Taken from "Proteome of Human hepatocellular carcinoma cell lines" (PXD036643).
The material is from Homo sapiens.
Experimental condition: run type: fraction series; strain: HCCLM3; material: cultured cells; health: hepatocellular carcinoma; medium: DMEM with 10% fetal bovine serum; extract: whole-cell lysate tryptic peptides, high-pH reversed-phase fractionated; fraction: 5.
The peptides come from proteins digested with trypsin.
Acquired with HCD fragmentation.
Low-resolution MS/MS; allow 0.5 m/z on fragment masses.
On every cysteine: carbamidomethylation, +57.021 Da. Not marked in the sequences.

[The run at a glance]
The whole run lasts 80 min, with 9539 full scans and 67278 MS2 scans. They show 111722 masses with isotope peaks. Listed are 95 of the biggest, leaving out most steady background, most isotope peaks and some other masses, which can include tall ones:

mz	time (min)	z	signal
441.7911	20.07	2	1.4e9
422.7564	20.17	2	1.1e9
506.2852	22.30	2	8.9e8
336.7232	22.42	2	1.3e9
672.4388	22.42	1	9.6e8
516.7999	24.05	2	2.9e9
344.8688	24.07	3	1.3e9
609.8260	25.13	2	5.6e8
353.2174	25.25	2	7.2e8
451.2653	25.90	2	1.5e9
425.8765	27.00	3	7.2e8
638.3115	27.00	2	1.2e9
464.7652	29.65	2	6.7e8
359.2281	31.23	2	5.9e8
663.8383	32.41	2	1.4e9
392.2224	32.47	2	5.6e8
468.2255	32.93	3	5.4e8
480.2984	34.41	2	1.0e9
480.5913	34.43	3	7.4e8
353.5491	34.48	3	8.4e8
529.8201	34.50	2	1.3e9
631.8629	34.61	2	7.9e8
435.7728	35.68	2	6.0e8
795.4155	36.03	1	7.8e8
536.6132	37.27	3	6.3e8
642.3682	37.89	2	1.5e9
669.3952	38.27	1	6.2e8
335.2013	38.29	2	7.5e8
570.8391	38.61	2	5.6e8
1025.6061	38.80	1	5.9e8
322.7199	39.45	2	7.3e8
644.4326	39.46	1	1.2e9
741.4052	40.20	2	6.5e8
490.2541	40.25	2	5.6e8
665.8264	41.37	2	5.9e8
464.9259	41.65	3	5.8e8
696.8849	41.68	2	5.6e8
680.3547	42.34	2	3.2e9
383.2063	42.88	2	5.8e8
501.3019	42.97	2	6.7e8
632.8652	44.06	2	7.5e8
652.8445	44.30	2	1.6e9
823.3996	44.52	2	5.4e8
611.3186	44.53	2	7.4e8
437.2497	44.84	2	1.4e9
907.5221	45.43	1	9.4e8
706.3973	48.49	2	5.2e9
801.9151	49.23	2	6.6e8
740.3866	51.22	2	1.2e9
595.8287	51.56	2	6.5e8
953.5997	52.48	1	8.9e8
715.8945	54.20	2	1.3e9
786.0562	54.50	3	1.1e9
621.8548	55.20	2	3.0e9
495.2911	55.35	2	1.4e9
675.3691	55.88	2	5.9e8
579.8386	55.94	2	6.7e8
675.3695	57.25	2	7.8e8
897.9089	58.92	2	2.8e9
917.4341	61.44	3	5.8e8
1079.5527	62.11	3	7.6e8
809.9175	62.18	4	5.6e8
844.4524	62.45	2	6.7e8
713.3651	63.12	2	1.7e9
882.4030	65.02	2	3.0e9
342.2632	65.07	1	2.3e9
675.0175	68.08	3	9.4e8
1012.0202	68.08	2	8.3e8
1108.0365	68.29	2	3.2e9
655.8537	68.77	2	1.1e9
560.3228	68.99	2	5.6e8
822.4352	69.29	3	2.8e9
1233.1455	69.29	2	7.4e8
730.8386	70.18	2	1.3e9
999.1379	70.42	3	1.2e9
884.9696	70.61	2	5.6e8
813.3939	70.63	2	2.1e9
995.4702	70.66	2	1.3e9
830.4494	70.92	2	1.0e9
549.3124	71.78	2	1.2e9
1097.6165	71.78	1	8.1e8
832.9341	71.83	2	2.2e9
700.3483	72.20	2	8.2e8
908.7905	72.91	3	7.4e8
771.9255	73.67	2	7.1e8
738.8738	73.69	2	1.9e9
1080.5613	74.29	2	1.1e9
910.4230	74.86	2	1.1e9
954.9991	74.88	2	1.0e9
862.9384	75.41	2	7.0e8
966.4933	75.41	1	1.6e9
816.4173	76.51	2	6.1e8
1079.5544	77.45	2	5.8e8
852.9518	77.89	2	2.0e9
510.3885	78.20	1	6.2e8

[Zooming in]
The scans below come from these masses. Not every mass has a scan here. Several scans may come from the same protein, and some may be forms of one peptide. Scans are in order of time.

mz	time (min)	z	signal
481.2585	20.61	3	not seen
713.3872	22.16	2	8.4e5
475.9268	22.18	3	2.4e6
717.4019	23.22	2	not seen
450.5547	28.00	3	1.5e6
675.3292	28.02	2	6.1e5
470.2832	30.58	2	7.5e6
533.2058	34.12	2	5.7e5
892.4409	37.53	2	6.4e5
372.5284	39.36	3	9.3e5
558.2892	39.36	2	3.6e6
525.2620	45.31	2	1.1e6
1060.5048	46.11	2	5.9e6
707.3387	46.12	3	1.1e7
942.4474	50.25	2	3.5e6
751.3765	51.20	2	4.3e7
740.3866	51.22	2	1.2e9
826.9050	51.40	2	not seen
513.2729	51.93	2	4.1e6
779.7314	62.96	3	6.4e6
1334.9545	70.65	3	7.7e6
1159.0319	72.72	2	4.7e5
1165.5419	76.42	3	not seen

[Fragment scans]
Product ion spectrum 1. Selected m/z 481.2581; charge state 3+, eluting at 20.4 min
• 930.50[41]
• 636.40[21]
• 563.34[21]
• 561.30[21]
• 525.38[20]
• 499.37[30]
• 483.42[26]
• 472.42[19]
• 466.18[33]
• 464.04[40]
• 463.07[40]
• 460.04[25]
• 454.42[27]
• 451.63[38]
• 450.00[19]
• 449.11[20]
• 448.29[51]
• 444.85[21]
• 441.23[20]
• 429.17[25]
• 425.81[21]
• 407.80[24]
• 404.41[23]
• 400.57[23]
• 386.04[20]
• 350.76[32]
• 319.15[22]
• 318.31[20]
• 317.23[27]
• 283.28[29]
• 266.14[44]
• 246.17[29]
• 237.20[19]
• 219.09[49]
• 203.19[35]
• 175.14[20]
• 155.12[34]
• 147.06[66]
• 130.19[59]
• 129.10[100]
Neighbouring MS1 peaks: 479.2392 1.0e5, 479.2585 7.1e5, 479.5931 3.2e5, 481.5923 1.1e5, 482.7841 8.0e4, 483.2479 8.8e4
First choice: M(ox)VHKPSGQIMAVK [probable]
Protein: Dual specificity mitogen-activated protein kinase kinase 4 (MAP2K4, P45985)
Fragment matches: y1-H2O 129.10; y1 147.06; a2 219.09; y2 246.17; y3 317.23; b8^2 441.23; y4 448.29; y4 M+1 449.11; y9^2 466.18; y5 561.30; b10^2 563.34; y9 930.50

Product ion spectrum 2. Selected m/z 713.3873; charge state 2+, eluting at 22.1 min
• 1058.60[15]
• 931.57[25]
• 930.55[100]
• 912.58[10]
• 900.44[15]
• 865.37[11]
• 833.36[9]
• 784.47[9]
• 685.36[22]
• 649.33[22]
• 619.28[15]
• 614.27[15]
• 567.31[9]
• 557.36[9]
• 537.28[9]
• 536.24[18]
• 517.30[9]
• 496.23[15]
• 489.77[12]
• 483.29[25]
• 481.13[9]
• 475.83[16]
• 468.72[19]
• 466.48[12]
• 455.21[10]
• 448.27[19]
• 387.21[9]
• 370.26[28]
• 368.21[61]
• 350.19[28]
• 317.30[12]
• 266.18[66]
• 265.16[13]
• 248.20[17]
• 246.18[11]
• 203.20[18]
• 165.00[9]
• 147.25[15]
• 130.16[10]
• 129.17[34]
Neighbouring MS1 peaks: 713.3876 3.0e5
Relative to scan 1, this peptide measures about 15.99 Da lighter. Recurring here: scan 1's y1, y2, y3, y4 and y9.
First choice: MVHKPSGQIMAVK [confident]
Protein: Dual specificity mitogen-activated protein kinase kinase 4 (MAP2K4, P45985)
Fragment matches: y1-H2O 129.17; y1 147.25; a2 203.20; y2 246.18; y3 317.30; b3-H2O 350.19; b3 368.21; y4 448.27; b9^2 489.77; b4 496.23; y8 833.36; b8 865.37; y9 930.55; y9 M+1 931.57; y10 1058.60

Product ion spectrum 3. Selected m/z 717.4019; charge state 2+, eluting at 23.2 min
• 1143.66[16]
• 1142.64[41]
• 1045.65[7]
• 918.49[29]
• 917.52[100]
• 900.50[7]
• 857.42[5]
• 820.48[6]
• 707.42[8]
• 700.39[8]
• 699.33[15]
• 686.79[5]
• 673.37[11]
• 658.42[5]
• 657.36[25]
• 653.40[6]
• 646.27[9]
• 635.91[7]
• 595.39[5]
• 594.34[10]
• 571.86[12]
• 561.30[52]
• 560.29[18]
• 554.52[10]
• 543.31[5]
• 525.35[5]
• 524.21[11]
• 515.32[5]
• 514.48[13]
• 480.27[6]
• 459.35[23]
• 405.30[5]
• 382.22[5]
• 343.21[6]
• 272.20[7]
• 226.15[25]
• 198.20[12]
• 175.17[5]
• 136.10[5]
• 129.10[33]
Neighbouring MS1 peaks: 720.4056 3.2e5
First choice: YKPQPLINHAPR [confident]
Protein: Cyclin-dependent kinase 17 (CDK17, Q00537)
Fragment matches: y1 175.17; y2 272.20; y3 343.21; y8^2 459.35; y4 480.27; y10^2 571.86; y5 594.34; y11^2 635.91; y6 707.42; y7 820.48; y8-NH3 900.50; y8 917.52; y8 M+1 918.49; y9 1045.65; y10 1142.64; y10 M+1 1143.66

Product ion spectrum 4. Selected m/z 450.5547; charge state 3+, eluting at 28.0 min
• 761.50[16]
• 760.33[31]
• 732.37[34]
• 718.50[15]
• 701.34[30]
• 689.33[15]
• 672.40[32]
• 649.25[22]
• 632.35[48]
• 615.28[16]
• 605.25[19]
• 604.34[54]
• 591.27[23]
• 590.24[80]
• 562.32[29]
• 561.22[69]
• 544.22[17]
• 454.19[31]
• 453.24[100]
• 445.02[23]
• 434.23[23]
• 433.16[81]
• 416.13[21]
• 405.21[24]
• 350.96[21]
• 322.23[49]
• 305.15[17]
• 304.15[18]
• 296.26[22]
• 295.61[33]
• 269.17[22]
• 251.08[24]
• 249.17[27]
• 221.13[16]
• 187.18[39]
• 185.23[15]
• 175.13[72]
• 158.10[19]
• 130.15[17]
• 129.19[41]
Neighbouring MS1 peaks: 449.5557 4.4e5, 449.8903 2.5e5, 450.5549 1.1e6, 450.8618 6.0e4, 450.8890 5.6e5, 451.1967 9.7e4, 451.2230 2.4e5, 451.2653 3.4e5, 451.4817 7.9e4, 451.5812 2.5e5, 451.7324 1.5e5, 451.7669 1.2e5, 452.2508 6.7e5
First choice: RFEQAQHMFR [confident]
Protein: Partitioning defective 3 homolog (PARD3, Q8TEW0)
Fragment matches: a1 129.19; y1-NH3 158.10; y1 175.13; y4^2 295.61; b2 304.15; y2 322.23; a3 405.21; b3-NH3 416.13; b3 433.16; b3 M+1 434.23; y3 453.24; y3 M+1 454.19; b4-NH3 544.22; b4 561.22; b4 M+1 562.32; y4 590.24; y4 M+1 591.27; b5-NH3 615.28; b5 632.35; y5-NH3 701.34; b6 760.33; b6 M+1 761.50

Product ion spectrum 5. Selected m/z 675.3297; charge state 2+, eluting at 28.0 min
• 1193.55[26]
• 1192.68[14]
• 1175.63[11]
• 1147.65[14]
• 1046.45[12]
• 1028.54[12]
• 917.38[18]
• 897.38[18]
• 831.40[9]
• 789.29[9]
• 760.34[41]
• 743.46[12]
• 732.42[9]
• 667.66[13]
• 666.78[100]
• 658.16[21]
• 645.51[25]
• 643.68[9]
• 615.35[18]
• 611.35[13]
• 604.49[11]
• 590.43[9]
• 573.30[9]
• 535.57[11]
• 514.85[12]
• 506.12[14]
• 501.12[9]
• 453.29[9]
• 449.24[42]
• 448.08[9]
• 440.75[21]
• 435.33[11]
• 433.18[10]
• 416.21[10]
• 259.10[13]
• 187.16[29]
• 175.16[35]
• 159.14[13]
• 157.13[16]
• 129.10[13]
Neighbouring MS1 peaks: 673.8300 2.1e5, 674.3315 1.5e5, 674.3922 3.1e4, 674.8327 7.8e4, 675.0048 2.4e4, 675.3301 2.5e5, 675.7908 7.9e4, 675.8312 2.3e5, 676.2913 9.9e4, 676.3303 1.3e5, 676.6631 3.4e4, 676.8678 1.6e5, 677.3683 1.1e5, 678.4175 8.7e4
The same neutral mass as scan 4, in a different charge state and at about the same time. Shared peaks include that scan's b3, b6, y1 and y3.
First choice: RFEQAQHMFR [confident]
Protein: Partitioning defective 3 homolog (PARD3, Q8TEW0)
Fragment matches: a1 129.10; y1-H2O 157.13; y1 175.16; b3-NH3 416.21; b3 433.18; b7^2 449.24; y3 453.29; b8^2 or y8-H2O^2 514.85; y4-NH3 573.30; b5-NH3 615.35; parent-H2O^2 666.78; b6 760.34; y6 789.29; b7 897.38; y7 917.38; b8 1028.54; y8 1046.45; y9 1193.55

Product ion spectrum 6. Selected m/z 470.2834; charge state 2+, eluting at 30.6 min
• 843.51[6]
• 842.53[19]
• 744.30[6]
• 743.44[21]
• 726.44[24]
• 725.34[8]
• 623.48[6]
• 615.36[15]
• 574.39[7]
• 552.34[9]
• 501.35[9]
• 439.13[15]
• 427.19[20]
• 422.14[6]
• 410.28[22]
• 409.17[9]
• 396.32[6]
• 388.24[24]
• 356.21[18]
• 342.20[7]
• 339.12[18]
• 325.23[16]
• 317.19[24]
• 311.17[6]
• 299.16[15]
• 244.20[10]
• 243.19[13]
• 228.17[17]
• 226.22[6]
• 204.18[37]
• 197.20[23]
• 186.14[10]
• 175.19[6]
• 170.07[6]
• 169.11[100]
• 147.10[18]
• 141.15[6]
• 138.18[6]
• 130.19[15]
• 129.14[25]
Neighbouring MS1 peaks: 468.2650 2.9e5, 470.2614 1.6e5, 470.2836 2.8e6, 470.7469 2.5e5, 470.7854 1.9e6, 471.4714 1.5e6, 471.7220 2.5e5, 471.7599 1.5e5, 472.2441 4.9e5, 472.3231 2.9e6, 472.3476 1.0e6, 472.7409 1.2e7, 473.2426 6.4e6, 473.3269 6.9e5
First choice: PVQNLALGK [confident]
Protein: DNA-directed RNA polymerase I subunit RPA2 (POLR1B, Q9H9Y6)
Fragment matches: y1-H2O 129.14; y1 147.10; a2 169.11; y2-H2O 186.14; b2 197.20; y2 204.18; y3-H2O 299.16; y3 317.19; b3 325.23; y4 388.24; b4-NH3 422.14; b4 439.13; y5 501.35; b5 552.34; y6 615.36; b6 623.48; y7-NH3 726.44; y7 743.44; y7 M+1 744.30; y8 842.53; y8 M+1 843.51

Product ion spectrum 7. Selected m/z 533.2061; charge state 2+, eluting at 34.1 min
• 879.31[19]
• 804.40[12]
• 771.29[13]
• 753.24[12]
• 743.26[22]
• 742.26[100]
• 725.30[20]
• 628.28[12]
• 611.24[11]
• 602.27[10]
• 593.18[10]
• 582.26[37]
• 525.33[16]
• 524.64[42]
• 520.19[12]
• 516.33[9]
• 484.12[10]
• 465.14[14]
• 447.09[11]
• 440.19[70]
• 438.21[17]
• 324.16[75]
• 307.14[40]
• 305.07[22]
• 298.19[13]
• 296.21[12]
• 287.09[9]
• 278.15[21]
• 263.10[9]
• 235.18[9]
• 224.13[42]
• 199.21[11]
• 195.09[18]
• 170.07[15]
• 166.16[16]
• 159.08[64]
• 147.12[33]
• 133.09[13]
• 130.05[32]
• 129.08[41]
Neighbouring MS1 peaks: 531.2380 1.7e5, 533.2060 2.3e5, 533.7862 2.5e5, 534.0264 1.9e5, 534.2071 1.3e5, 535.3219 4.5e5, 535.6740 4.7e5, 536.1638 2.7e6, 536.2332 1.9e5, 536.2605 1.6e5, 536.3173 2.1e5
First choice: WHCGSCMK [confident]
Protein: Large ribosomal subunit protein eL43 (RPL37A, P61513)
Fragment matches: y1-H2O 129.08; y1 147.12; y4^2 263.10; y2 278.15; a2 296.21; b2 324.16; y3 438.21; y7^2 440.19; b3 484.12; parent-H2O^2 524.64; y4 525.33; y5 582.26; b5 628.28; y6 742.26; y6 M+1 743.26; y7 879.31

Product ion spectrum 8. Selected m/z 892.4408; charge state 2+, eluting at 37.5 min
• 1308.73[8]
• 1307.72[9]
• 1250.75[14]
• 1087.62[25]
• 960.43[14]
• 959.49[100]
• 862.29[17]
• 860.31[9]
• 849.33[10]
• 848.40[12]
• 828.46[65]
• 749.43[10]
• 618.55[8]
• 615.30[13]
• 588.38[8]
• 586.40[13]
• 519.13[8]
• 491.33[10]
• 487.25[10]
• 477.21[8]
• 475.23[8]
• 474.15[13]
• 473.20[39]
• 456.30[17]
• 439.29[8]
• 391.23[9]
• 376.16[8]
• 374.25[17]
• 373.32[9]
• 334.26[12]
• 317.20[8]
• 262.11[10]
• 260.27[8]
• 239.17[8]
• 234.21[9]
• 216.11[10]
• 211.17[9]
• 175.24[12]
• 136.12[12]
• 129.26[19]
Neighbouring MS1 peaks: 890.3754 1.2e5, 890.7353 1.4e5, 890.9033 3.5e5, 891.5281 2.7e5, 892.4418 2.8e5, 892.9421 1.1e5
First choice: CTNTGYKPLYIPSNR [confident]
Protein: Glucosidase 2 subunit beta (PRKCSH, P14314)
Fragment matches: imm. Y 136.12; y1 175.24; a2 234.21; b2 262.11; b3 or y3 376.16; y4-NH3 456.30; y4 473.20; y4 M+1 474.15; b4 477.21; y5 586.40; y6 749.43; y8 959.49; y8 M+1 960.43; y9 1087.62; y10 1250.75; y11 1307.72; y11 M+1 1308.73

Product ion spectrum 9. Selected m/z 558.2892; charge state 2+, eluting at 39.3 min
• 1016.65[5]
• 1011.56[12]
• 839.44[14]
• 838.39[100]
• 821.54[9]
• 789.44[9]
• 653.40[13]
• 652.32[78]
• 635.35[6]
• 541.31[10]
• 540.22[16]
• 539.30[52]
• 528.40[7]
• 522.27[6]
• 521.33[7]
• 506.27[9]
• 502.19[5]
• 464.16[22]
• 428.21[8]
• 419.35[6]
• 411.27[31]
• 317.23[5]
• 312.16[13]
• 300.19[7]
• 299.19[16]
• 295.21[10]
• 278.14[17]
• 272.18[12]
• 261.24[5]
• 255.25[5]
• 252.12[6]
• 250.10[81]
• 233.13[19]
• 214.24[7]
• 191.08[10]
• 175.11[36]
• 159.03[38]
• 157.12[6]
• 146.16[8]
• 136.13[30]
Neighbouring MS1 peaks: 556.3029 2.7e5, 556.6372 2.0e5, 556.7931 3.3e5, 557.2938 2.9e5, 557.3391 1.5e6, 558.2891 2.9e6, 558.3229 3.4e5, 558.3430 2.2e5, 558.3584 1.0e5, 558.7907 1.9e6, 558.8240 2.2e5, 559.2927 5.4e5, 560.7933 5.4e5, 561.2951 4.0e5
First choice: NYWIQVHR [confident]
Protein: Partitioning defective 3 homolog (PARD3, Q8TEW0)
Fragment matches: imm. Y 136.13; y1-H2O 157.12; imm. W 159.03; y1 175.11; a2 250.10; b2 278.14; y2-NH3 295.21; y2 312.16; y3 411.27; b3 464.16; y4-H2O 521.33; y4 539.30; y4 M+1 540.22; y5-NH3 635.35; y5 652.32; y5 M+1 653.40; y6 838.39; y6 M+1 839.44

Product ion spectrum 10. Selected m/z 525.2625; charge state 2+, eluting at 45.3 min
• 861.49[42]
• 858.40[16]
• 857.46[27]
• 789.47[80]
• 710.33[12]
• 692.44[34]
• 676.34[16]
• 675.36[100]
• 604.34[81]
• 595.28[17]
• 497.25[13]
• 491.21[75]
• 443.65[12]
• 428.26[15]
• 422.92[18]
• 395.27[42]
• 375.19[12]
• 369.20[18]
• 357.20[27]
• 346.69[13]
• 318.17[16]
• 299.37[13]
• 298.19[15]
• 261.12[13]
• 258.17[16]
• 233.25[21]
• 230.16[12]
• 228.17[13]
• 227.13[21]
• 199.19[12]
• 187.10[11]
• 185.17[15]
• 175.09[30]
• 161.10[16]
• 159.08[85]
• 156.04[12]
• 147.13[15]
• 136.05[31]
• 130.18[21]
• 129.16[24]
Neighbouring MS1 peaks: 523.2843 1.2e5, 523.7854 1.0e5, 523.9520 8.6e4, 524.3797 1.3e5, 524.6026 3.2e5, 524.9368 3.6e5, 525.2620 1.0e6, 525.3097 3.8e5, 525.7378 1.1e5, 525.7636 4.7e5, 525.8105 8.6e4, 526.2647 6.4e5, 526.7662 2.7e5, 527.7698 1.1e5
First choice: TSWALGVCR [confident]
Protein: E3 ubiquitin-protein ligase TRIM11 (TRIM11, Q96F44)
Fragment matches: imm. W 159.08; a2 161.10; y1 175.09; y2-NH3 318.17; b3-H2O 357.20; b3 375.19; b4-H2O 428.26; y4 491.21; y5 604.34; y6 675.36; y6 M+1 676.34; b8-H2O 857.46; b8-H2O M+1 858.40; y7 861.49

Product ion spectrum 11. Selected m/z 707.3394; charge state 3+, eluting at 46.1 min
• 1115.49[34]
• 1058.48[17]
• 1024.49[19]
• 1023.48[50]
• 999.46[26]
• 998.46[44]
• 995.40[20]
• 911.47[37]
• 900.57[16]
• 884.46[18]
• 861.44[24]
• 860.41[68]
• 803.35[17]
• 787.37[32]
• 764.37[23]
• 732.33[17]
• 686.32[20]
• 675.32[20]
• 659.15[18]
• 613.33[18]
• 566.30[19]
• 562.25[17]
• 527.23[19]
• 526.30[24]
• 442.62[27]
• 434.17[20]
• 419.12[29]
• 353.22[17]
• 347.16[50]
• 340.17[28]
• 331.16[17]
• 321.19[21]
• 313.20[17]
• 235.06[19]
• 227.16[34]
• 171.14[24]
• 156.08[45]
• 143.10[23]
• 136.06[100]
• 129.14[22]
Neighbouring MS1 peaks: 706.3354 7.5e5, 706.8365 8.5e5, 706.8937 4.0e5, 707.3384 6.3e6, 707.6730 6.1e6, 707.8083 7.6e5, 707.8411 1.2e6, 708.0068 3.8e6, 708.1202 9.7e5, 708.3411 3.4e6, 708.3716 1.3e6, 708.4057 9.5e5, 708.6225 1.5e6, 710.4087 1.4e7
First choice: KICCIGAGYVGGPTCSVIAH [confident]
Protein: UDP-glucose 6-dehydrogenase (UGDH, O60701)
Fragment matches: imm. Y 136.06; y1 156.08; y2 227.16; y3 340.17; y8^2 442.62; y5 526.30; b4 562.25; y13^2 or b13-NH3^2 659.15; b5 675.32; y6 686.32; b6 732.33; y7 787.37; b7 803.35; b8 860.41; b8 M+1 861.44; y8 884.46; y10 998.46; y10 M+1 999.46; b9 1023.48; b9 M+1 1024.49

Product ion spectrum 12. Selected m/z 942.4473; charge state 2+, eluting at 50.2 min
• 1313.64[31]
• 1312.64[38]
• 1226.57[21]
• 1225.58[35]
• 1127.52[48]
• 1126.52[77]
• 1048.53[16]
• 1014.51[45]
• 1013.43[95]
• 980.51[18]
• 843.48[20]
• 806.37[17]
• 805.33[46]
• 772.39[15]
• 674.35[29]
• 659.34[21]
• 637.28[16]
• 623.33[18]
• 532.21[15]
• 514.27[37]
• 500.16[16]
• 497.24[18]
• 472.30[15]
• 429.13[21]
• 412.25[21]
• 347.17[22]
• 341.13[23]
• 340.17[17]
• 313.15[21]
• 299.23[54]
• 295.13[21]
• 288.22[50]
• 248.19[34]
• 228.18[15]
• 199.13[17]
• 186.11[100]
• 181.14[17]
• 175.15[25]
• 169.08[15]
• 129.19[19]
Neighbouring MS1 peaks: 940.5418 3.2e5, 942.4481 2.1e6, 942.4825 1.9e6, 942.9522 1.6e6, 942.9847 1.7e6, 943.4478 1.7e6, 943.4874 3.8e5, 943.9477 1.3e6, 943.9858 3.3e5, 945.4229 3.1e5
First choice: VGGPTCSVIAHMCPEIR [confident]
Protein: UDP-glucose 6-dehydrogenase (UGDH, O60701)
Fragment matches: a2 129.19; y1 175.15; a3 186.11; y2 288.22; b5 412.25; y4-NH3 497.24; y4 514.27; b7 659.34; y5 674.35; y6 805.33; y6 M+1 806.37; y8 1013.43; y8 M+1 1014.51; y9 1126.52; y9 M+1 1127.52; y10 1225.58; y10 M+1 1226.57; y11 1312.64; y11 M+1 1313.64

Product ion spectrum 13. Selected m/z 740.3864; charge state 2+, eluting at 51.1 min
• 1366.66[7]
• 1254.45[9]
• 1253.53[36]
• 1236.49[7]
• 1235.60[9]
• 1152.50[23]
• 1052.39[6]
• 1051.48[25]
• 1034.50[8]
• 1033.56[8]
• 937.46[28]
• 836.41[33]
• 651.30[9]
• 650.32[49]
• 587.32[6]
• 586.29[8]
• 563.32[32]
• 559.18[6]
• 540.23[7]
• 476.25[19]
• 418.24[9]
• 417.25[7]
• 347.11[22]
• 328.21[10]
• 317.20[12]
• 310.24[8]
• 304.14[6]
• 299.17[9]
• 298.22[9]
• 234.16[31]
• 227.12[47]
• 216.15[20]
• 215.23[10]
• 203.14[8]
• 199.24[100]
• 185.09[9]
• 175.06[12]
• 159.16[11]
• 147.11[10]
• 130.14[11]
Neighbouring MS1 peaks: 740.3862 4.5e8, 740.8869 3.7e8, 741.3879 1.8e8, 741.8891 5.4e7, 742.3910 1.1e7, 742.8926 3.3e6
First choice: ILTTNTWSSELSK [confident]
Protein: UDP-glucose 6-dehydrogenase (UGDH, O60701)
Fragment matches: y1-NH3 130.14; y1 147.11; imm. W 159.16; a2 199.24; y2-H2O 216.15; b2 227.12; y2 234.16; b3-H2O 310.24; b3 328.21; y3 347.11; y4 476.25; y5 563.32; y6 650.32; y6 M+1 651.30; y7 836.41; y8 937.46; y9-H2O 1033.56; y9-NH3 1034.50; y9 1051.48; y9 M+1 1052.39; y10 1152.50; y11-H2O 1235.60; y11 1253.53; y11 M+1 1254.45; y12 1366.66

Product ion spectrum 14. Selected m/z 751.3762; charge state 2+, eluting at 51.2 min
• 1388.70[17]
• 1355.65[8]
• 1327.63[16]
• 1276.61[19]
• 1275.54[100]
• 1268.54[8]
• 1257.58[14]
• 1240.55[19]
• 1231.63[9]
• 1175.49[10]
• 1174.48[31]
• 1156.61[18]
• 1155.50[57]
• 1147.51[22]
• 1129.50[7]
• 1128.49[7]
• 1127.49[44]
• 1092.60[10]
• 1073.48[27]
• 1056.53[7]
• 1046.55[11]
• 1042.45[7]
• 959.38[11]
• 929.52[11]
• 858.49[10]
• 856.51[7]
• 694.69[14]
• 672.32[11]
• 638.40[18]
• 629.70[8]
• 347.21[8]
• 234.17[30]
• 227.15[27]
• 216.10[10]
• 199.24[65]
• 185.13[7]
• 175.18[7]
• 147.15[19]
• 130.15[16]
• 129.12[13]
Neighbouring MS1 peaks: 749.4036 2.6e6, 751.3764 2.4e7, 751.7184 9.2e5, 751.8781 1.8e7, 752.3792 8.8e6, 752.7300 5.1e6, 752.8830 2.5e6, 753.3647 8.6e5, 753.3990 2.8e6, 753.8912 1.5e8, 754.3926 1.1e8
Compared with scan 13, this peptide measures about 21.98 Da heavier. Shared peaks include that scan's b2, y1, y2 and y3. Moved by the same mass: that scan's y6 to 672.32, y7 to 858.49, y8 to 959.38, y9 to 1073.48, y10 to 1174.48.
First choice: ILTTNTWSSELSK with a sodium ion in place of a proton (+21.982 Da) (unlocalised) [probable]
Protein: UDP-glucose 6-dehydrogenase (UGDH, O60701)
Fragment matches: y1-H2O 129.12; y1-NH3 130.15; y1 147.15; a2 199.24; y2-H2O 216.10; b2 227.15; y2 234.17; y3 347.21; y11^2 638.40; y6 672.32; y12^2 694.69; y7 858.49; y8 959.38; y9-NH3 1056.53; y9 1073.48; a10 1127.49; b10 1155.50; b10 M+1 1156.61; y10 1174.48; y10 M+1 1175.49; a11 1240.55; y11-H2O 1257.58; b11 1268.54; y11 1275.54; y11 M+1 1276.61; a12 1327.63; b12 1355.65; y12 1388.70

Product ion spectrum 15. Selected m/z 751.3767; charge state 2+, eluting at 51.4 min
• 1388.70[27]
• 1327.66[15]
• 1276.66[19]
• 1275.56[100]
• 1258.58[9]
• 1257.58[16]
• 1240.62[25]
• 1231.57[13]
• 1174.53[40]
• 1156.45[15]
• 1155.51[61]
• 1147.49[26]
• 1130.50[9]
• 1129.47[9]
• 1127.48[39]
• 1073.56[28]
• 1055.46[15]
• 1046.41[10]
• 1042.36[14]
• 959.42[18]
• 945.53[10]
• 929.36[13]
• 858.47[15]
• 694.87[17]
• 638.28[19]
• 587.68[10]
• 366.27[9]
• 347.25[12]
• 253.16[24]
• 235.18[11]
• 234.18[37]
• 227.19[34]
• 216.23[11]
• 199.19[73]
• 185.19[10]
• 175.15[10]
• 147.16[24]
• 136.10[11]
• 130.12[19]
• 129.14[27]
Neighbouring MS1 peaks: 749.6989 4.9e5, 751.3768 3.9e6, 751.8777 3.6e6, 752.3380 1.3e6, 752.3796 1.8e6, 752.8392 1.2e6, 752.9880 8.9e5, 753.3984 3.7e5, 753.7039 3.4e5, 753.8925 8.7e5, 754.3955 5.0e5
The same precursor as scan 14 and at about the same time. Shared peaks include scan 14's y7, y8, y9, y10, y11, y11^2, y12 and y12^2.
First choice: ILTTNTWSSELSK with a sodium ion in place of a proton (+21.982 Da) (unlocalised) [probable]
Protein: UDP-glucose 6-dehydrogenase (UGDH, O60701)
Fragment matches: y1-H2O 129.14; y1 147.16; a2 199.19; y2-H2O 216.23; b2 227.19; y2 234.18; y3 347.25; y11^2 638.28; y12^2 694.87; y7 858.47; y8 959.42; y9-H2O 1055.46; y9 1073.56; b10 1155.51; b10 M+1 1156.45; y10 1174.53; a11 1240.62; y11-H2O 1257.58; y11 1275.56; y11 M+1 1276.66; a12 1327.66; y12 1388.70

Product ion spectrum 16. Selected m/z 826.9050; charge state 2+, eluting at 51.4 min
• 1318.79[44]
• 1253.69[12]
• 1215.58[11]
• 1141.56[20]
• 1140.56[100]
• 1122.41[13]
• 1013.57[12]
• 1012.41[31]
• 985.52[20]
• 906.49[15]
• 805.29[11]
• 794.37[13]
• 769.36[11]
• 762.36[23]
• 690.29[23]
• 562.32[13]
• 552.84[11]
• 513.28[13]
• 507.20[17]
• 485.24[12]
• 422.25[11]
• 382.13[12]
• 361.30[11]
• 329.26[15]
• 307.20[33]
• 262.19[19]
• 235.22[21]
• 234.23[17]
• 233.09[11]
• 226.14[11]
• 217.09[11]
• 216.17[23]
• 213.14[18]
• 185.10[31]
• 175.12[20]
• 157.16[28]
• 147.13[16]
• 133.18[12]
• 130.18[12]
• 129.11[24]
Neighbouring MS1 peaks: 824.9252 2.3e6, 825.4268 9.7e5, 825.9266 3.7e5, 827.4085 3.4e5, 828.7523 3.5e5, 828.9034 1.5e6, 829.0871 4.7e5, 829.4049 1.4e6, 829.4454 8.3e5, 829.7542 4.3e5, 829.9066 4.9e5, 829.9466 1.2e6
First choice: ALTNLPHTDFTLCK with a sodium ion in place of a proton (+21.982 Da); the site is not settled [probable]
Protein: Eukaryotic translation initiation factor 3 subunit K (EIF3K, Q9UBQ5)
Fragment matches: y1-H2O 129.11; y1 147.13; a2 157.16; b2 185.10; y2 307.20; b4-H2O 382.13; b5 513.28; y6 805.29; y7 906.49; b9 985.52; y9 1140.56; y9 M+1 1141.56; b11-H2O 1215.58; y10 1253.69

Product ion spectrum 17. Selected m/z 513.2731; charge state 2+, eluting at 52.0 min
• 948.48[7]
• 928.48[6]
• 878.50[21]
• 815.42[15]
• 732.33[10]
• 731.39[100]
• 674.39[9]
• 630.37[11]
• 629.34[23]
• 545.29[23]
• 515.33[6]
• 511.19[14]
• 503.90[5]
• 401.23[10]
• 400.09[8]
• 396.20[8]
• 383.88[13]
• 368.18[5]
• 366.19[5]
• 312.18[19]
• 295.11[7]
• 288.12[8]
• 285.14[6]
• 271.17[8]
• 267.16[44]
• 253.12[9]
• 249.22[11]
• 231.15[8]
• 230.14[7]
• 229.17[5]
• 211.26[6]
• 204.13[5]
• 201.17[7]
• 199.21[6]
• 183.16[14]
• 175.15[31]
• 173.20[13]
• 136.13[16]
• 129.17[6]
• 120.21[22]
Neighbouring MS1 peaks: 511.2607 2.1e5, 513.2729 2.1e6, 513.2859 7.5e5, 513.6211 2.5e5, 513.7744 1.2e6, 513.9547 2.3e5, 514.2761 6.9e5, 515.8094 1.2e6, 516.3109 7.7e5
First choice: FFGEGTVLR [confident]
Protein: Cytosolic purine 5'-nucleotidase (NT5C2, P49902)
Fragment matches: y1 175.15; a2 267.16; y2-NH3 271.17; y2 288.12; b2 295.11; y7^2 366.19; y5 545.29; y6 674.39; y7 731.39; y7 M+1 732.33; y8 878.50

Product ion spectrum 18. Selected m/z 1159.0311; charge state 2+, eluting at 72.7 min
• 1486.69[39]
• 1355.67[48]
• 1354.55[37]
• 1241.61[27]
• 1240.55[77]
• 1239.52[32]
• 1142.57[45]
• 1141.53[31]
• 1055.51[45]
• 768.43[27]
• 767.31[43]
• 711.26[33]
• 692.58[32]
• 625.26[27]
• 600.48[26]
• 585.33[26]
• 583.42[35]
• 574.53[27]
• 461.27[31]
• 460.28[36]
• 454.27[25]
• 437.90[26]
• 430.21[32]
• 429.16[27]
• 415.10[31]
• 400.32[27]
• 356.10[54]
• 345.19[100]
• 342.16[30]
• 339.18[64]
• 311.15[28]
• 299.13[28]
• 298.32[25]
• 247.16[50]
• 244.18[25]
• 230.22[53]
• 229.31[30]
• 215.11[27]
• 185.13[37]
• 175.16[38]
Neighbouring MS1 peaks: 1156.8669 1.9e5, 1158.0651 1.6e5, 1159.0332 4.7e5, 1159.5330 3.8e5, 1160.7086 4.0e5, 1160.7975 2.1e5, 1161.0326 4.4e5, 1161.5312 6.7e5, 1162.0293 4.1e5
First choice: DNCGVTALMDAIQCGHIDVAR selected as M+1 [probable]
Protein: Ankyrin repeat domain-containing protein 16 (ANKRD16, Q6P6B7)
Fragment matches: y1 175.16; b2 230.22; y3 345.19; b4-H2O 429.16; b4-NH3 430.21; y4 460.28; y7 767.31; y7 M+1 768.43; y9 1055.51; y11 1239.52; y12 1354.55

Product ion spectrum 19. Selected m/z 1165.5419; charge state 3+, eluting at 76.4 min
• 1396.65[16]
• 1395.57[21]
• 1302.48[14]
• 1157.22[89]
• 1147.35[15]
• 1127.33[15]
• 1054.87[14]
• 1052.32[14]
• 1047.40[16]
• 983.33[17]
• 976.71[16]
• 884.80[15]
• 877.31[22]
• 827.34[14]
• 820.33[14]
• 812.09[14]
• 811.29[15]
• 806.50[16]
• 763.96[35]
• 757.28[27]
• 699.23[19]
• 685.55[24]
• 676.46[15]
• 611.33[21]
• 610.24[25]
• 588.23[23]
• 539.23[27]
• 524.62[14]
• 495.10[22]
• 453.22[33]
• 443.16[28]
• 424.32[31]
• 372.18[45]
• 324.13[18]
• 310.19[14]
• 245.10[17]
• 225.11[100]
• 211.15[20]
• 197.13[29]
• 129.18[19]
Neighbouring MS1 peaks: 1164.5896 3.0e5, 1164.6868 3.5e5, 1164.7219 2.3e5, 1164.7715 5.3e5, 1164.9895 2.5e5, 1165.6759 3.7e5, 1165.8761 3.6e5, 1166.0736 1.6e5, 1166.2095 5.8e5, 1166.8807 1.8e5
First choice: SHFTDKETGQEHELIESMPLLEWFAN(deam)NYK [possible]; alternatively SHFTDKETGQEHELIESMPLLEWFANN(deam)YK [unlikely]
Localization is not certain.
Protein: Eukaryotic peptide chain release factor subunit 1 (ETF1, P62495)
Fragment matches for the first candidate: y1-H2O 129.18; a2 197.13; b2 225.11; y2 310.19; b3 372.18; y3 424.32; y4 539.23; b5 588.23; y5 610.24; b12^2 or b6-NH3 699.23; y6 757.28; b13^2 or y12^2 763.96; b14-H2O^2 811.29; b14^2 820.33; b7-H2O 827.34; b15^2 877.31; y11 1395.57; y11 M+1 1396.65

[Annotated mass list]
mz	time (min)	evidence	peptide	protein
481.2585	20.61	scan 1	M(ox)VHKPSGQIMAVK	MAP2K4
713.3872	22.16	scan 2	MVHKPSGQIMAVK	MAP2K4
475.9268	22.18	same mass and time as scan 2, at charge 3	MVHKPSGQIMAVK	MAP2K4
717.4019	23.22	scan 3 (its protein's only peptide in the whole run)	YKPQPLINHAPR	CDK17 (rests on one peptide)
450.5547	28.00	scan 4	RFEQAQHMFR	PARD3
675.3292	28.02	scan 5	RFEQAQHMFR	PARD3
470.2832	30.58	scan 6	PVQNLALGK	POLR1B
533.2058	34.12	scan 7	WHCGSCMK	RPL37A
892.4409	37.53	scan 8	CTNTGYKPLYIPSNR	PRKCSH
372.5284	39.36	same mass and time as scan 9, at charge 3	NYWIQVHR	PARD3
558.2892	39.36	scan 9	NYWIQVHR	PARD3
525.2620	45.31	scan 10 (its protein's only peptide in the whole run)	TSWALGVCR	TRIM11 (rests on one peptide)
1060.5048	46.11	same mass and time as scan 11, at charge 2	KICCIGAGYVGGPTCSVIAH	UGDH
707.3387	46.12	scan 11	KICCIGAGYVGGPTCSVIAH	UGDH
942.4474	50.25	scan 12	VGGPTCSVIAHMCPEIR	UGDH
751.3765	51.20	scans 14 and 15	ILTTNTWSSELSK plus a sodium ion in place of a proton (+21.982 Da), site not determined	UGDH
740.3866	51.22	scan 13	ILTTNTWSSELSK	UGDH
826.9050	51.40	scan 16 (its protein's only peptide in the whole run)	ALTNLPHTDFTLCK and a sodium ion in place of a proton (+21.982 Da), position not fixed by the fragments	EIF3K (rests on one peptide)
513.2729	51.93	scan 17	FFGEGTVLR	NT5C2
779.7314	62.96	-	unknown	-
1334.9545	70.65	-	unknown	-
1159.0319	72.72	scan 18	DNCGVTALMDAIQCGHIDVAR selected as M+1	ANKRD16
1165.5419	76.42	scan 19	SHFTDKETGQEHELIESMPLLEWFAN(deam)NYK (site uncertain)	ETF1

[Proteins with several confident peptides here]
- Scans 4, 5 and 9: 2 peptides of Partitioning defective 3 homolog (PARD3, Q8TEW0). These scans cover residues 43-50 and 336-345 of its 1356 residues.
- Scans 11, 12, 13, 14 and 15: 3 peptides of UDP-glucose 6-dehydrogenase (UGDH, O60701). These scans cover residues 6-31 and 208-220 of its 494 residues.